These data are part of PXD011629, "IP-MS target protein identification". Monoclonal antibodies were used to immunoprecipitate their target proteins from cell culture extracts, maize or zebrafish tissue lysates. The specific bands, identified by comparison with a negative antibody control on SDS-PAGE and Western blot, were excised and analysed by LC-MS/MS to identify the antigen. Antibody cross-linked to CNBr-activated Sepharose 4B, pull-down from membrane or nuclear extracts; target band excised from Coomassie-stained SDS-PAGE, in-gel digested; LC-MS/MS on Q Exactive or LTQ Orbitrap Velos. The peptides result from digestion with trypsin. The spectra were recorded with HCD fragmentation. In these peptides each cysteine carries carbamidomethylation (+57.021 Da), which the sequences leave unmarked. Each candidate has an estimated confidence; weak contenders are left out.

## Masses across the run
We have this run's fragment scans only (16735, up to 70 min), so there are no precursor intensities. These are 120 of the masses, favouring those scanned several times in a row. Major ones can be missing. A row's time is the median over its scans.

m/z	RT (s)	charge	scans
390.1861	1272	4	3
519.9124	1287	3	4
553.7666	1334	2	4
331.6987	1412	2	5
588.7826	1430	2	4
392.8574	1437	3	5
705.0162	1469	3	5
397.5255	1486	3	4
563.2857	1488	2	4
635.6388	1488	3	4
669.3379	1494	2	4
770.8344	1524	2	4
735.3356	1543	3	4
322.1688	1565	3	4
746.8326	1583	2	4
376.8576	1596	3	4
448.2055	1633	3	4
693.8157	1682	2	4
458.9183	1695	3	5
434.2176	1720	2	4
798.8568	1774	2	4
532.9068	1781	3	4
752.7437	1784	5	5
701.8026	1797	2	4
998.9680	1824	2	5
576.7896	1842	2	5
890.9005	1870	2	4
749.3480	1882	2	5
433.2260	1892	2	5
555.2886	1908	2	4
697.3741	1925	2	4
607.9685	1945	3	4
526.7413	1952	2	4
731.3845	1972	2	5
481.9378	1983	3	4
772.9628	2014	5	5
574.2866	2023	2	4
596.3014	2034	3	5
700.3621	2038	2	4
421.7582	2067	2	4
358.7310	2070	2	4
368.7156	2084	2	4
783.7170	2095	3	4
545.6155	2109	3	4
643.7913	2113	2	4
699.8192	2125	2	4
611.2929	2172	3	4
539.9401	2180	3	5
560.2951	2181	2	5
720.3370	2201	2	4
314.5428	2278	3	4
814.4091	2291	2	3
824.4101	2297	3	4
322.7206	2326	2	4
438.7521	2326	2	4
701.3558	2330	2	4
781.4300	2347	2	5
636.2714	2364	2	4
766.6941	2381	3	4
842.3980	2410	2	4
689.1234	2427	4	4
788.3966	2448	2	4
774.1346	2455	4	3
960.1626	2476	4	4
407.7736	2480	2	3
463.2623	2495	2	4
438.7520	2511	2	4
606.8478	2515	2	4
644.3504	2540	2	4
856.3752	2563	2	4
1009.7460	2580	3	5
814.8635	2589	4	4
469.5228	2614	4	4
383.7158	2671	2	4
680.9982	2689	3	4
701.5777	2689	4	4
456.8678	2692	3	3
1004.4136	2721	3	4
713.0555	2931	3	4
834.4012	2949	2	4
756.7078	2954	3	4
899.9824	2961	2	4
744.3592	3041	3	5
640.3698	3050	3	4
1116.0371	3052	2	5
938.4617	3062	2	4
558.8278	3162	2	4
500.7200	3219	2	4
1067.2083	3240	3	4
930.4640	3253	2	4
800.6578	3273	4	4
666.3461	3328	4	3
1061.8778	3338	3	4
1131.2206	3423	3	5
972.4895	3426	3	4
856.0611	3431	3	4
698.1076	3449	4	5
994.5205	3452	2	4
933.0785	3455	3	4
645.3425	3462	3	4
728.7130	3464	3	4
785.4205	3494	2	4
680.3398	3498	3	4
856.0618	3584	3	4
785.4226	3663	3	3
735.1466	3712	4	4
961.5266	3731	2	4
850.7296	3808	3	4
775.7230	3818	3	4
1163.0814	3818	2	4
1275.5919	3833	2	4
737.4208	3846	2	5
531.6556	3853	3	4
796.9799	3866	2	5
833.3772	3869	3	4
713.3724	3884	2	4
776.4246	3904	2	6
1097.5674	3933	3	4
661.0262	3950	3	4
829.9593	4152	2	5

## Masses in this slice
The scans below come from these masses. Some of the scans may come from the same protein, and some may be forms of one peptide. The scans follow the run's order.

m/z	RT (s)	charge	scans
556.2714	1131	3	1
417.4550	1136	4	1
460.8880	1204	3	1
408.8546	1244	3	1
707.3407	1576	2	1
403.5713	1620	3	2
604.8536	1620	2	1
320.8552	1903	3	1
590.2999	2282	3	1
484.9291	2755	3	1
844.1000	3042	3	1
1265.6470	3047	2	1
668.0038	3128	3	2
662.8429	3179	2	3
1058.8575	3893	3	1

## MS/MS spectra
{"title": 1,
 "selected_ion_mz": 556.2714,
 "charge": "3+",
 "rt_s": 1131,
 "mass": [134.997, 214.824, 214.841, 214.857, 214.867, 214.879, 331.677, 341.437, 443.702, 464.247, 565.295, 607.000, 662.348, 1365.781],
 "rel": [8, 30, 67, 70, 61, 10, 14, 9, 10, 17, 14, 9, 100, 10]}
Explained peaks:
  464.25 y4+
  565.30 y5+ +T
  662.35 y6+ +P
  331.68 y6++
  443.70 b9-H2O++
Match: KRDSDAGSSTPTTSTR (0.60)

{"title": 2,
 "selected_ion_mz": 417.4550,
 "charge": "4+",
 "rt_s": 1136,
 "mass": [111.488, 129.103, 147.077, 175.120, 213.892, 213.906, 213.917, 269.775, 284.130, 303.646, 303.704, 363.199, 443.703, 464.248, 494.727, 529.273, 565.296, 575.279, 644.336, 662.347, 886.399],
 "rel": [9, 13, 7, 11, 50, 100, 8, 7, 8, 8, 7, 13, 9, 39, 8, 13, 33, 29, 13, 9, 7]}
Explained peaks:
  175.12 y1+ +R
  363.20 y3+ +ST
  464.25 y4+ +T
  565.30 y5+ +T
  662.35 y6+ +P
  644.34 y6-H2O+
  886.40 b9-H2O+
  443.70 b9-H2O++
Match: KRDSDAGSSTPTTSTR (0.90)

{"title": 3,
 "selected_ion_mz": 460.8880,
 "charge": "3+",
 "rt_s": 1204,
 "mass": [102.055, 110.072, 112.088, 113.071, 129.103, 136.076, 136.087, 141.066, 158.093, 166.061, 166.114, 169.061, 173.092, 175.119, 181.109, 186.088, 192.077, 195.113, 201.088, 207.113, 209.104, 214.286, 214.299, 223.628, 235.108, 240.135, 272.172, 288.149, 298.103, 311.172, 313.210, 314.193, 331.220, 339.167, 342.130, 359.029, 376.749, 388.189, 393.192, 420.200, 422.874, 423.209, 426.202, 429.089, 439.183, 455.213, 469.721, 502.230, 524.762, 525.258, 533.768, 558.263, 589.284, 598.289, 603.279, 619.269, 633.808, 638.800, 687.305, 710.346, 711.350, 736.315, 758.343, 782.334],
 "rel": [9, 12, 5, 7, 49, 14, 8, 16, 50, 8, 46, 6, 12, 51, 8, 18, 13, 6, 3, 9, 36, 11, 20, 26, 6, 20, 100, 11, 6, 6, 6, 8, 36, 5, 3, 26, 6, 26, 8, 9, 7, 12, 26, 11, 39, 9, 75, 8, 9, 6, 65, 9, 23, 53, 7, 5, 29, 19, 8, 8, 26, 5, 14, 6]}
Explained peaks:
  175.12 y1+ +R
  331.22 y2+ +R
  166.11 y2++
  223.63 y3++ +D
  288.15 y4++ +E
  388.19 y6++ +AE
  469.72 y7++ +Y
  533.77 y8++ +K
  598.29 y9++ +E
  633.81 y10++ +A
  422.87 y10+++
  186.09 b2+ +NA
  339.17 b6++
  313.21 y2-H2O+
  314.19 y2-NH3+
  558.26 y4-NH3+
  687.31 y5-NH3+
  758.34 y6-NH3+
  524.76 y8-H2O++
  525.26 y8-NH3++
  589.28 y9-H2O++
  169.06 b2-NH3+
  298.10 b3-NH3+
  426.20 b4-NH3+
  158.09 a2+
  455.21 prec-NH3+++
  173.09 int AE-CO
  201.09 int AE
  207.11 int YA-CO
  235.11 int YA
  102.06 immonium E
  112.09 immonium R-NH3
  136.08 immonium Y
Match: NAEKYAEEDRR (0.99)

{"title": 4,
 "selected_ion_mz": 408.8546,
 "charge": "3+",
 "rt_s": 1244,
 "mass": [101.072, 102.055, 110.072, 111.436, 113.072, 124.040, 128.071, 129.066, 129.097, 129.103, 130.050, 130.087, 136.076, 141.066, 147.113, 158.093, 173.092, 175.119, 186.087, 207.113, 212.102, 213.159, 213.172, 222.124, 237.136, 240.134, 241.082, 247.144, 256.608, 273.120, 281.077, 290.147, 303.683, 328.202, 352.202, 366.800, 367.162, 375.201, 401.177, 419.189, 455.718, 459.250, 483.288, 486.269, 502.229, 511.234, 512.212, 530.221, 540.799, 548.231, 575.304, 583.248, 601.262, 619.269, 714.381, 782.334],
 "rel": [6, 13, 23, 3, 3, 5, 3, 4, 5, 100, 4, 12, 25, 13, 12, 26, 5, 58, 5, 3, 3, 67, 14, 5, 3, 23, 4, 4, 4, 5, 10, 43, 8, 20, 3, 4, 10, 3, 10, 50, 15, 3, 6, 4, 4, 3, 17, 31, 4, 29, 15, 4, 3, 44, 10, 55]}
Compared with scan 3, the neutral mass is about 156.10 Da lighter. The peaks in common include scan 3's b2+ and y1+. Shifted by that mass, divided by the ion's charge: scan 3's y8++ to 455.72 (y7++ here).
Explained peaks:
  175.12 y1+ +R
  290.15 y2+ +D
  419.19 y3+ +E
  548.23 y4+ +E
  619.27 y5+ +A
  782.33 y6+ +Y
  455.72 y7++ +K
  186.09 b2+ +NA
  273.12 y2-NH3+
  401.18 y3-H2O+
  530.22 y4-H2O+
  601.26 y5-H2O+
  511.23 y8-H2O++
  158.09 a2+
  102.06 immonium E
  136.08 immonium Y
Match: NAEKYAEEDR (0.99)

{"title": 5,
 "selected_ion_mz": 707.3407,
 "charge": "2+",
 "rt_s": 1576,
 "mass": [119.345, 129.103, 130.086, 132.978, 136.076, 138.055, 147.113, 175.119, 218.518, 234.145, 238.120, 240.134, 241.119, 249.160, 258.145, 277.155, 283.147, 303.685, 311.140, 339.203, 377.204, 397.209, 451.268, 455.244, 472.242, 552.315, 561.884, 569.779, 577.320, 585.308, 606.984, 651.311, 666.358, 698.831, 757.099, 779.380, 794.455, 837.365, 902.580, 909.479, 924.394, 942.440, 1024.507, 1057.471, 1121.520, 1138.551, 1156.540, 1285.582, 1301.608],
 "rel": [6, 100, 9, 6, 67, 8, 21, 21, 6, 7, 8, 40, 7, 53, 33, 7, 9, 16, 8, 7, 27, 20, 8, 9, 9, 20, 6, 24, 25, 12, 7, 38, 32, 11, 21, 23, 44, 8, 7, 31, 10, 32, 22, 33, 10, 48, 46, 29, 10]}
Explained peaks:
  147.11 y1+ +K
  377.20 y3+ +TE
  577.32 y5+ +SL
  779.38 y7+ +SD
  942.44 y8+ +Y
  1057.47 y9+ +D
  1156.54 y10+ +V
  1285.58 y11+ +E
  258.15 b2+ +KE
  472.24 b4+ +VD
  837.37 b7+ +YSD
  924.39 b8+ +S
  129.10 y1-H2O+
  130.09 y1-NH3+
  240.13 b2-H2O+
  241.12 b2-NH3+
  339.20 b3-H2O+
  698.83 prec-NH3++
  136.08 immonium Y
Match: KEVDYSDSLTEK (0.99)

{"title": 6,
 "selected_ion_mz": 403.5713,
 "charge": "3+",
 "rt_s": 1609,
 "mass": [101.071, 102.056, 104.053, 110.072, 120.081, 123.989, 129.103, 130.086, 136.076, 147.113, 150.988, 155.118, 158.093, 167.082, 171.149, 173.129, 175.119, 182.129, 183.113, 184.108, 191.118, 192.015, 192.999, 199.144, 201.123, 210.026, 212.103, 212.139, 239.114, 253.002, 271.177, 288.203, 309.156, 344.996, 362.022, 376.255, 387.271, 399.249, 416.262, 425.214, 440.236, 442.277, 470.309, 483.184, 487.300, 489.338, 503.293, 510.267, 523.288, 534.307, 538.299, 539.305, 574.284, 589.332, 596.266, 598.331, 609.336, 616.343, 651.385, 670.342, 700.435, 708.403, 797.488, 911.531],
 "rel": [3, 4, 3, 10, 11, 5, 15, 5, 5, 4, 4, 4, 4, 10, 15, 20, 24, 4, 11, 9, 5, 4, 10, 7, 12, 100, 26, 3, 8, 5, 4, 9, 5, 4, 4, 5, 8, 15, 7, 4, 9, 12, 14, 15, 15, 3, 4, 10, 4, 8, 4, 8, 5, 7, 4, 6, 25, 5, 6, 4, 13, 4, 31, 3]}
Explained peaks:
  147.11 y1+ +K
  376.26 y3+ +TK
  489.34 y4+ +L
  700.44 y6+ +PN
  797.49 y7+ +P
  399.25 y7++
  911.53 y8+ +N
  201.12 b2+ +LS
  129.10 y1-H2O+
  130.09 y1-NH3+
  539.31 y10-H2O++
  183.11 b2-H2O+
  523.29 b10-NH3++
  173.13 a2+
  309.16 int PNP
  651.39 int PPNLTK
Match: LSPNPPNLTKK (0.99)
Apparently also in the isolation window: THEDIEAQIR, 3+, precursor 404.54. Ions: y1+ 175.12, b2+ 239.11, y2+ 288.20, y3+ 416.26, b4+ 483.18, y4+ 487.30, b5+ 596.27, y5+ 616.34

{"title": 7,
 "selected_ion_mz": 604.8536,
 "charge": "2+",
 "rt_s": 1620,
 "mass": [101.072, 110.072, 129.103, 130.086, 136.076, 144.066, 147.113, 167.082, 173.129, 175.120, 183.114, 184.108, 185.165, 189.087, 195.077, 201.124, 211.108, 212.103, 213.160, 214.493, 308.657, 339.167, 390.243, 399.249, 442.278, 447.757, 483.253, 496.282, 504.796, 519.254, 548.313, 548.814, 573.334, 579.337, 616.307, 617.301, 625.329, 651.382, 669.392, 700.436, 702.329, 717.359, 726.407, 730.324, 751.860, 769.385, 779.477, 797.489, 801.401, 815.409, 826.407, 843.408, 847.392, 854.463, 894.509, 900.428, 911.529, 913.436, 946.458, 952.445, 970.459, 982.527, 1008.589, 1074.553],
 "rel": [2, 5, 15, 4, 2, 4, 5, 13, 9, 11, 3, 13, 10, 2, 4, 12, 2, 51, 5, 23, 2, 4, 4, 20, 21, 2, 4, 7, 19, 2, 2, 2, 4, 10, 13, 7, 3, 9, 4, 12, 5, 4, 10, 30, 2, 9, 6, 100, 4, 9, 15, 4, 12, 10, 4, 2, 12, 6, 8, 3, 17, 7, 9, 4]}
The same neutral mass as scan 6, at another charge and at about the same time. Recurring here: that scan's b2+, y1+, y6+, y7+, y7++ and y8+.
Explained peaks:
  147.11 y1+ +K
  700.44 y6+
  797.49 y7+ +P
  399.25 y7++
  911.53 y8+ +N
  1008.59 y9+ +P
  504.80 y9++
  548.31 y10++ +S
  201.12 b2+ +LS
  129.10 y1-H2O+
  130.09 y1-NH3+
  779.48 y7-H2O+
  390.24 y7-H2O++
  894.51 y8-NH3+
  447.76 y8-NH3++
  496.28 y9-NH3++
  183.11 b2-H2O+
  173.13 a2+
  651.38 int PPNLTK
  548.81 y10++ isotope
Match: LSPNPPNLTKK (0.99)

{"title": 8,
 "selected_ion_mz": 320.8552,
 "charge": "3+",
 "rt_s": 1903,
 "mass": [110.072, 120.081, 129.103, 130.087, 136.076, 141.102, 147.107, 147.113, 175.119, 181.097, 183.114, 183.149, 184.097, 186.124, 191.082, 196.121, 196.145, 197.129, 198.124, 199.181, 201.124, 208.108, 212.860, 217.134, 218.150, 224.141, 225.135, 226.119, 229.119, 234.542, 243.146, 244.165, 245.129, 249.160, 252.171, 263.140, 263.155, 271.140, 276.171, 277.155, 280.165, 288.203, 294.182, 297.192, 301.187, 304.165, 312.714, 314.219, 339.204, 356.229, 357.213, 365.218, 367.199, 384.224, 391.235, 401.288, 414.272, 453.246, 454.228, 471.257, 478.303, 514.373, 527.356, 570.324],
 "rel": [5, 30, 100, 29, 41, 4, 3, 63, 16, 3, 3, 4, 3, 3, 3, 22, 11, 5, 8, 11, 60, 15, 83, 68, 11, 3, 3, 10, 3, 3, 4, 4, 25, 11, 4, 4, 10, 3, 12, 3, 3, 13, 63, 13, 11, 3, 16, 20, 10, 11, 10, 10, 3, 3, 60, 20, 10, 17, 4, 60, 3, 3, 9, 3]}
Explained peaks:
  147.11 y1+ +K
  294.18 y2+ +F
  391.24 y3+ +P
  196.12 y3++
  229.12 b2+ +DI
  357.21 b3+ +K
  471.26 b4+ +N
  570.32 b5+ +V
  129.10 y1-H2O+
  130.09 y1-NH3+
  276.17 y2-H2O+
  277.16 y2-NH3+
  339.20 b3-H2O+
  453.25 b4-H2O+
  454.23 b4-NH3+
  201.12 a2+
  197.13 int VP
  217.13 int PF-CO
  243.15 int KN
  245.13 int PF
  356.23 int IKN
  120.08 immonium F
Match: DIKNVPFK (0.98)

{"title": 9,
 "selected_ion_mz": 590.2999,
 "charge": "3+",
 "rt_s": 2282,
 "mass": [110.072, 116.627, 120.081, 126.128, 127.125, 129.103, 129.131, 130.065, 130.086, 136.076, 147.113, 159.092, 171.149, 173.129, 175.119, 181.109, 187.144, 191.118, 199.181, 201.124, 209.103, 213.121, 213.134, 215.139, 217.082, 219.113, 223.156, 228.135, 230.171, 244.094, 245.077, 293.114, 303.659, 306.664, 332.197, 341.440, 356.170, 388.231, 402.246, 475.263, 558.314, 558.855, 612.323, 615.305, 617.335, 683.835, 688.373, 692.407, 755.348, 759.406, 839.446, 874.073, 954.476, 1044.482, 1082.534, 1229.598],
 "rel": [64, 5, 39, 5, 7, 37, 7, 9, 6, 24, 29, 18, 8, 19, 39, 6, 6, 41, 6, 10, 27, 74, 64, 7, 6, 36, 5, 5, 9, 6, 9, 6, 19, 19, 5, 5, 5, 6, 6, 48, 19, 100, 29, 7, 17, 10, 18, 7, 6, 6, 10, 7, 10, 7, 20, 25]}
Explained peaks:
  175.12 y1+ +R
  388.23 y3+ +VN
  475.26 y4+ +S
  612.32 y5+ +H
  306.66 y5++
  839.45 y7+ +NL
  954.48 y8+ +D
  1082.53 y9+ +Q
  1229.60 y10+ +F
  615.31 y10++
  683.84 y11++ +H
  219.11 b2+ +AF
  332.20 b3+ +I
  1044.48 b9+
  191.12 a2+
  356.17 int AHF
  110.07 immonium H
  120.08 immonium F
Match: AFIAHFQDNLHSVNR (0.99)

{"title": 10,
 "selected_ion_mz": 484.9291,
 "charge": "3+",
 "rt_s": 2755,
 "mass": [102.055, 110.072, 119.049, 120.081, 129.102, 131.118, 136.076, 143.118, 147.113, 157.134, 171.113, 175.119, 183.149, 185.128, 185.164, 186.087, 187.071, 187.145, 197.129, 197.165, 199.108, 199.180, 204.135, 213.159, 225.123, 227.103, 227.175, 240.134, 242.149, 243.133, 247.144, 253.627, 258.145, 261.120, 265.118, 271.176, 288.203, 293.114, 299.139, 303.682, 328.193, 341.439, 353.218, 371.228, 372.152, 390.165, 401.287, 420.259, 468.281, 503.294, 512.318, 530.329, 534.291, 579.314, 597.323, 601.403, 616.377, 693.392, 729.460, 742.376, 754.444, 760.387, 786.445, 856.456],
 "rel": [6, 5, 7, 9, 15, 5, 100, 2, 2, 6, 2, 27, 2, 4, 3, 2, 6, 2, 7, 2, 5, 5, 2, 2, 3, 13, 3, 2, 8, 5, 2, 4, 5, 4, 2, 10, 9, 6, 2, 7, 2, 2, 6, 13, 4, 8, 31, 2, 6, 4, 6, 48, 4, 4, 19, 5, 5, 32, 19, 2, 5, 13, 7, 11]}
Explained peaks:
  175.12 y1+ +R
  288.20 y2+ +I
  401.29 y3+ +L
  530.33 y4+ +E
  693.39 y5+ +Y
  856.46 y6+ +Y
  258.15 b2+ +KE
  371.23 b3+ +L
  468.28 b4+ +P
  597.32 b5+ +E
  760.39 b6+ +Y
  271.18 y2-NH3+
  512.32 y4-H2O+
  240.13 b2-H2O+
  353.22 b3-H2O+
  579.31 b5-H2O+
  742.38 b6-H2O+
  199.11 int PE-CO
  199.18 int LI-CO
  225.12 int EL-H2O
  227.10 int PE
  227.18 int LI
  243.13 int EL
  265.12 int EY-CO
  293.11 int EY
  390.17 int PEY
  102.06 immonium E
  136.08 immonium Y
Match: KELPEYYELIR (0.99)

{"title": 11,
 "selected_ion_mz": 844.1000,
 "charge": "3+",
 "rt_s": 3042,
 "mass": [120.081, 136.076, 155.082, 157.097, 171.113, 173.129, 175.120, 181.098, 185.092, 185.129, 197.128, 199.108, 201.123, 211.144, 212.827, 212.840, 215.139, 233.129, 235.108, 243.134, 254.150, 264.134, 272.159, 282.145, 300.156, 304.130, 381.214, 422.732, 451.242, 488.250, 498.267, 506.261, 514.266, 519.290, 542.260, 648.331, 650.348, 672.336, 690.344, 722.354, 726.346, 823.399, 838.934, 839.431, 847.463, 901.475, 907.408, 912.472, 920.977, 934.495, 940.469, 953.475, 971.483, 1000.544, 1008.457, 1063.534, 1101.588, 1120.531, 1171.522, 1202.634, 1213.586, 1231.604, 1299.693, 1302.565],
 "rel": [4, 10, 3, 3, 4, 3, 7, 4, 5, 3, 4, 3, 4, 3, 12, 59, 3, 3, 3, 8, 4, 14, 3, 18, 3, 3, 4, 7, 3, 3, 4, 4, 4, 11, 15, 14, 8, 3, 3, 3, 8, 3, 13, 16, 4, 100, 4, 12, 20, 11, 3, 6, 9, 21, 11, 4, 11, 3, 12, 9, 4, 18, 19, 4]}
Explained peaks:
  175.12 y1+ +R
  519.29 y5+
  648.33 y6+ +E
  422.73 y8++ +PV
  901.48 y9+ +G
  451.24 y9++
  1000.54 y10+ +V
  1101.59 y11+ +T
  1202.63 y12+ +T
  1299.69 y13+ +P
  650.35 y13++
  920.98 y18++
  185.13 b2+ +LA
  272.16 b3+ +S
  506.26 b5+ +FS
  690.34 b7+ +PS
  971.48 b10+ +PPS
  1231.60 b12+ +PY
  912.47 y18-NH3++
  254.15 b3-H2O+
  488.25 b5-H2O+
  672.34 b7-H2O+
  953.48 b10-H2O+
  1213.59 b12-H2O+
  155.08 int GP
  157.10 int VG
  171.11 int GL
  173.13 int TV-CO
  181.10 int PT-H2O
  185.09 int SP
  197.13 int PV
  199.11 int PT
  201.12 int TV
  235.11 int SF
  264.13 int PSP-H2O
  282.15 int PSP
  300.16 int PTT
  542.26 int PPSPY
  120.08 immonium F
  136.08 immonium Y
Match: LASFSPSPPSPYPTTVGPVESSGLR (0.99)
Apparently also in the isolation window: GTDIMYTGTLDCWR, 2+, precursor 844.87. Ions: y7+ 907.41, y8+ 1008.46, y9+ 1171.52, y10+ 1302.57

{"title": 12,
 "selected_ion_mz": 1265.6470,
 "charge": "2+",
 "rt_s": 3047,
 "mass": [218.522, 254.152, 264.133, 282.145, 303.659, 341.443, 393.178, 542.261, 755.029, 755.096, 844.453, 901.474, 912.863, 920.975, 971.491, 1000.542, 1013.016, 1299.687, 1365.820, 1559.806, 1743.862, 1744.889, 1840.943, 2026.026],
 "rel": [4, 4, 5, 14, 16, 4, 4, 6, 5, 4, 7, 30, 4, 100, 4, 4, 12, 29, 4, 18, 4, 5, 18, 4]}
Same neutral mass as scan 11, in a different charge state and at about the same time. The peaks in common include scan 11's b10+, y9+, y10+, y13+ and y18++.
Explained peaks:
  844.45 y8+
  901.47 y9+ +G
  1000.54 y10+ +V
  1299.69 y13+ +PTT
  1559.81 y15+ +PY
  1840.94 y18+ +PPS
  920.98 y18++
  1013.02 y20++ +PS
  971.49 b10+
  254.15 b3-H2O+
  264.13 int PSP-H2O
  282.15 int PSP
  393.18 int ASFS
  542.26 int PPSPY
Match: LASFSPSPPSPYPTTVGPVESSGLR (0.90)

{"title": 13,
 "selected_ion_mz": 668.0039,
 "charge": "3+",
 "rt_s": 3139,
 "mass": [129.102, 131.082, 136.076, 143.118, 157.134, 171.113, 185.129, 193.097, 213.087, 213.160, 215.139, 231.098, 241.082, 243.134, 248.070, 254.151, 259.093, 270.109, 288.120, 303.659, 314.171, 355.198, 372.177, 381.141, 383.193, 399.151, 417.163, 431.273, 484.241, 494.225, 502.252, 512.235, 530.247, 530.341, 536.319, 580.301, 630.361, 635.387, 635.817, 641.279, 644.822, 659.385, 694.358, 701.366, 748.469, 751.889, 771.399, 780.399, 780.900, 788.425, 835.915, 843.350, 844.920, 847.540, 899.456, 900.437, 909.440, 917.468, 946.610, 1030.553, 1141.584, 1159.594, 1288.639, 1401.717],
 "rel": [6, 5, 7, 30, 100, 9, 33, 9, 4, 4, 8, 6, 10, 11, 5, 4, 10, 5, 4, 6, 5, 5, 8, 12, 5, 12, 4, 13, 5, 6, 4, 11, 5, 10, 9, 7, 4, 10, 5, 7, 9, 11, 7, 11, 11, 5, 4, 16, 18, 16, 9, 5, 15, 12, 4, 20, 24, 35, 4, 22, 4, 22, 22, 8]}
Explained peaks:
  431.27 y3+ +RQK
  530.34 y4+ +V
  659.39 y5+ +E
  788.43 y6+ +E
  917.47 y7+ +E
  1030.55 y8+ +I
  1159.59 y9+ +E
  580.30 y9++
  1288.64 y10+ +E
  644.82 y10++
  1401.72 y11+ +L
  701.37 y11++
  751.89 y12++ +T
  780.40 y13++ +G
  844.92 y14++ +E
  909.44 y15++ +E
  185.13 b2+ +AI
  314.17 b3+ +E
  129.10 y1-H2O+
  771.40 y6-NH3+
  899.46 y7-H2O+
  900.44 y7-NH3+
  1141.58 y9-H2O+
  635.82 y10-H2O++
  835.92 y14-H2O++
  157.13 a2+
  215.14 int TL
  231.10 int EE-CO
  241.08 int EE-H2O
  243.13 int IE
  259.09 int EE
  270.11 int EGT-H2O
  288.12 int EGT
  372.18 int IEE
  417.16 int EEGT
  780.90 y13++ isotope
Match: AIEEGTLEEIEEEVRQK (0.99)

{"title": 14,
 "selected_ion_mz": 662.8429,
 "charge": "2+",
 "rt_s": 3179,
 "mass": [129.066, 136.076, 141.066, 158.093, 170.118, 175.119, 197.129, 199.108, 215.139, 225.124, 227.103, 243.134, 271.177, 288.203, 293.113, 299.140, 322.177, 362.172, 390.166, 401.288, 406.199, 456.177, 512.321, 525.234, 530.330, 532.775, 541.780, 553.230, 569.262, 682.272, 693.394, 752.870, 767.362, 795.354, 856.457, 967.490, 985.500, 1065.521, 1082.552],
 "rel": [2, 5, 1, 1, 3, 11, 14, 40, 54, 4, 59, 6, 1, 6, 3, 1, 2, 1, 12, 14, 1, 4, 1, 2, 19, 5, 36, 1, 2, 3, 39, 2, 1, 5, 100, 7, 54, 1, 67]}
Compared with scan 10, this peptide measures about 128.09 Da lighter. The peaks in common include that scan's y1+, y2+, y3+, y4+, y5+ and y6+. Shifted by that mass: scan 10's b3+ to 243.13 (b2+ here).
Explained peaks:
  175.12 y1+ +R
  288.20 y2+ +I
  401.29 y3+ +L
  530.33 y4+ +E
  693.39 y5+ +Y
  856.46 y6+ +Y
  985.50 y7+ +E
  1082.55 y8+ +P
  541.78 y8++
  243.13 b2+ +EL
  795.35 b6+
  158.09 y1-NH3+
  271.18 y2-NH3+
  512.32 y4-H2O+
  967.49 y7-H2O+
  1065.52 y8-NH3+
  532.78 y8-H2O++
  225.12 b2-H2O+
  322.18 b3-H2O+
  215.14 a2+
  767.36 a6+
  199.11 int PE-CO
  227.10 int PE
  293.11 int EY
  390.17 int PEY
  406.20 int YEL
  456.18 int EYY
  553.23 int PEYY
  569.26 int YYEL
  682.27 int PEYYE
  136.08 immonium Y
Match: ELPEYYELIR (0.99)

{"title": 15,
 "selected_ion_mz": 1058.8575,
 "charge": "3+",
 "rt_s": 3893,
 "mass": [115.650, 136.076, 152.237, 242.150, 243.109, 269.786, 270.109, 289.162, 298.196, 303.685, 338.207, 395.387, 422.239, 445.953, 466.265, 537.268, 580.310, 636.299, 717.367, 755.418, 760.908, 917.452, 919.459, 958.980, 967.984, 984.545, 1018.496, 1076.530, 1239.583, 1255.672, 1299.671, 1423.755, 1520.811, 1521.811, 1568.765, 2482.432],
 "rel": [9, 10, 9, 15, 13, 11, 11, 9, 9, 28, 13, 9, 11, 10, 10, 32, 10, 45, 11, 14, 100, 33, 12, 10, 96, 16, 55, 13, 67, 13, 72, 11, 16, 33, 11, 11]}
Explained peaks: no assignments
Match: unknown
Several fragments fit a peptide of similar m/z: KSDLFQEDLYPPTAGPDPALTAEEWLGGR, 3+, precursor 1058.52. Ions: y3+ 289.16, y6+ 717.37, y8+ 917.45, y9+ 1018.50, b9+ 1076.53, b10+ 1239.58, y12+ 1299.67, y15+ 1568.77

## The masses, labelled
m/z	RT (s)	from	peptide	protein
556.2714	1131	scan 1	KRDSDAGSSTPTTSTR (uncertain)	SMARCA4, if the peptide is right
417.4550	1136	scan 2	KRDSDAGSSTPTTSTR	SMARCA4
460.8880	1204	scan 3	NAEKYAEEDRR	HSPA9
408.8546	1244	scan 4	NAEKYAEEDR	HSPA9
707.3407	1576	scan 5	KEVDYSDSLTEK	SMARCA4
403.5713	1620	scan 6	LSPNPPNLTKK	SMARCA4
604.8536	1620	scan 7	LSPNPPNLTKK	SMARCA4
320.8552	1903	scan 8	DIKNVPFK	HSPA9
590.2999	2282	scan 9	AFIAHFQDNLHSVNR	MED27
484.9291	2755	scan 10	KELPEYYELIR	SMARCA4 (or a close relative)
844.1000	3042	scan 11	LASFSPSPPSPYPTTVGPVESSGLR	TMEM209
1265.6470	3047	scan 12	LASFSPSPPSPYPTTVGPVESSGLR	TMEM209
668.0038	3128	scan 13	AIEEGTLEEIEEEVRQK	SMARCA4
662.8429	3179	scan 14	ELPEYYELIR	SMARCA4 (or a close relative)
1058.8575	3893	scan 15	unknown	-

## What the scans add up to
- Scans 2, 5, 6, 7, 10, 13 and 14: 6 peptides of SWI/SNF-related matrix-associated actin-dependent regulator of chromatin subfamily A member 4 (SMARCA4, P51532, Homo sapiens). These scans cover residues 1375-1386, 1391-1407, 1414-1429, 1451-1461 and 1492-1502 of its 1647 residues. 2 of the peptides could also come from a close relative. Scan 1 may belong here too.
- Scans 3, 4 and 8: 3 peptides of Stress-70 protein, mitochondrial (HSPA9, P38646, Homo sapiens). These scans cover residues 136-143 and 564-574 of its 679 residues.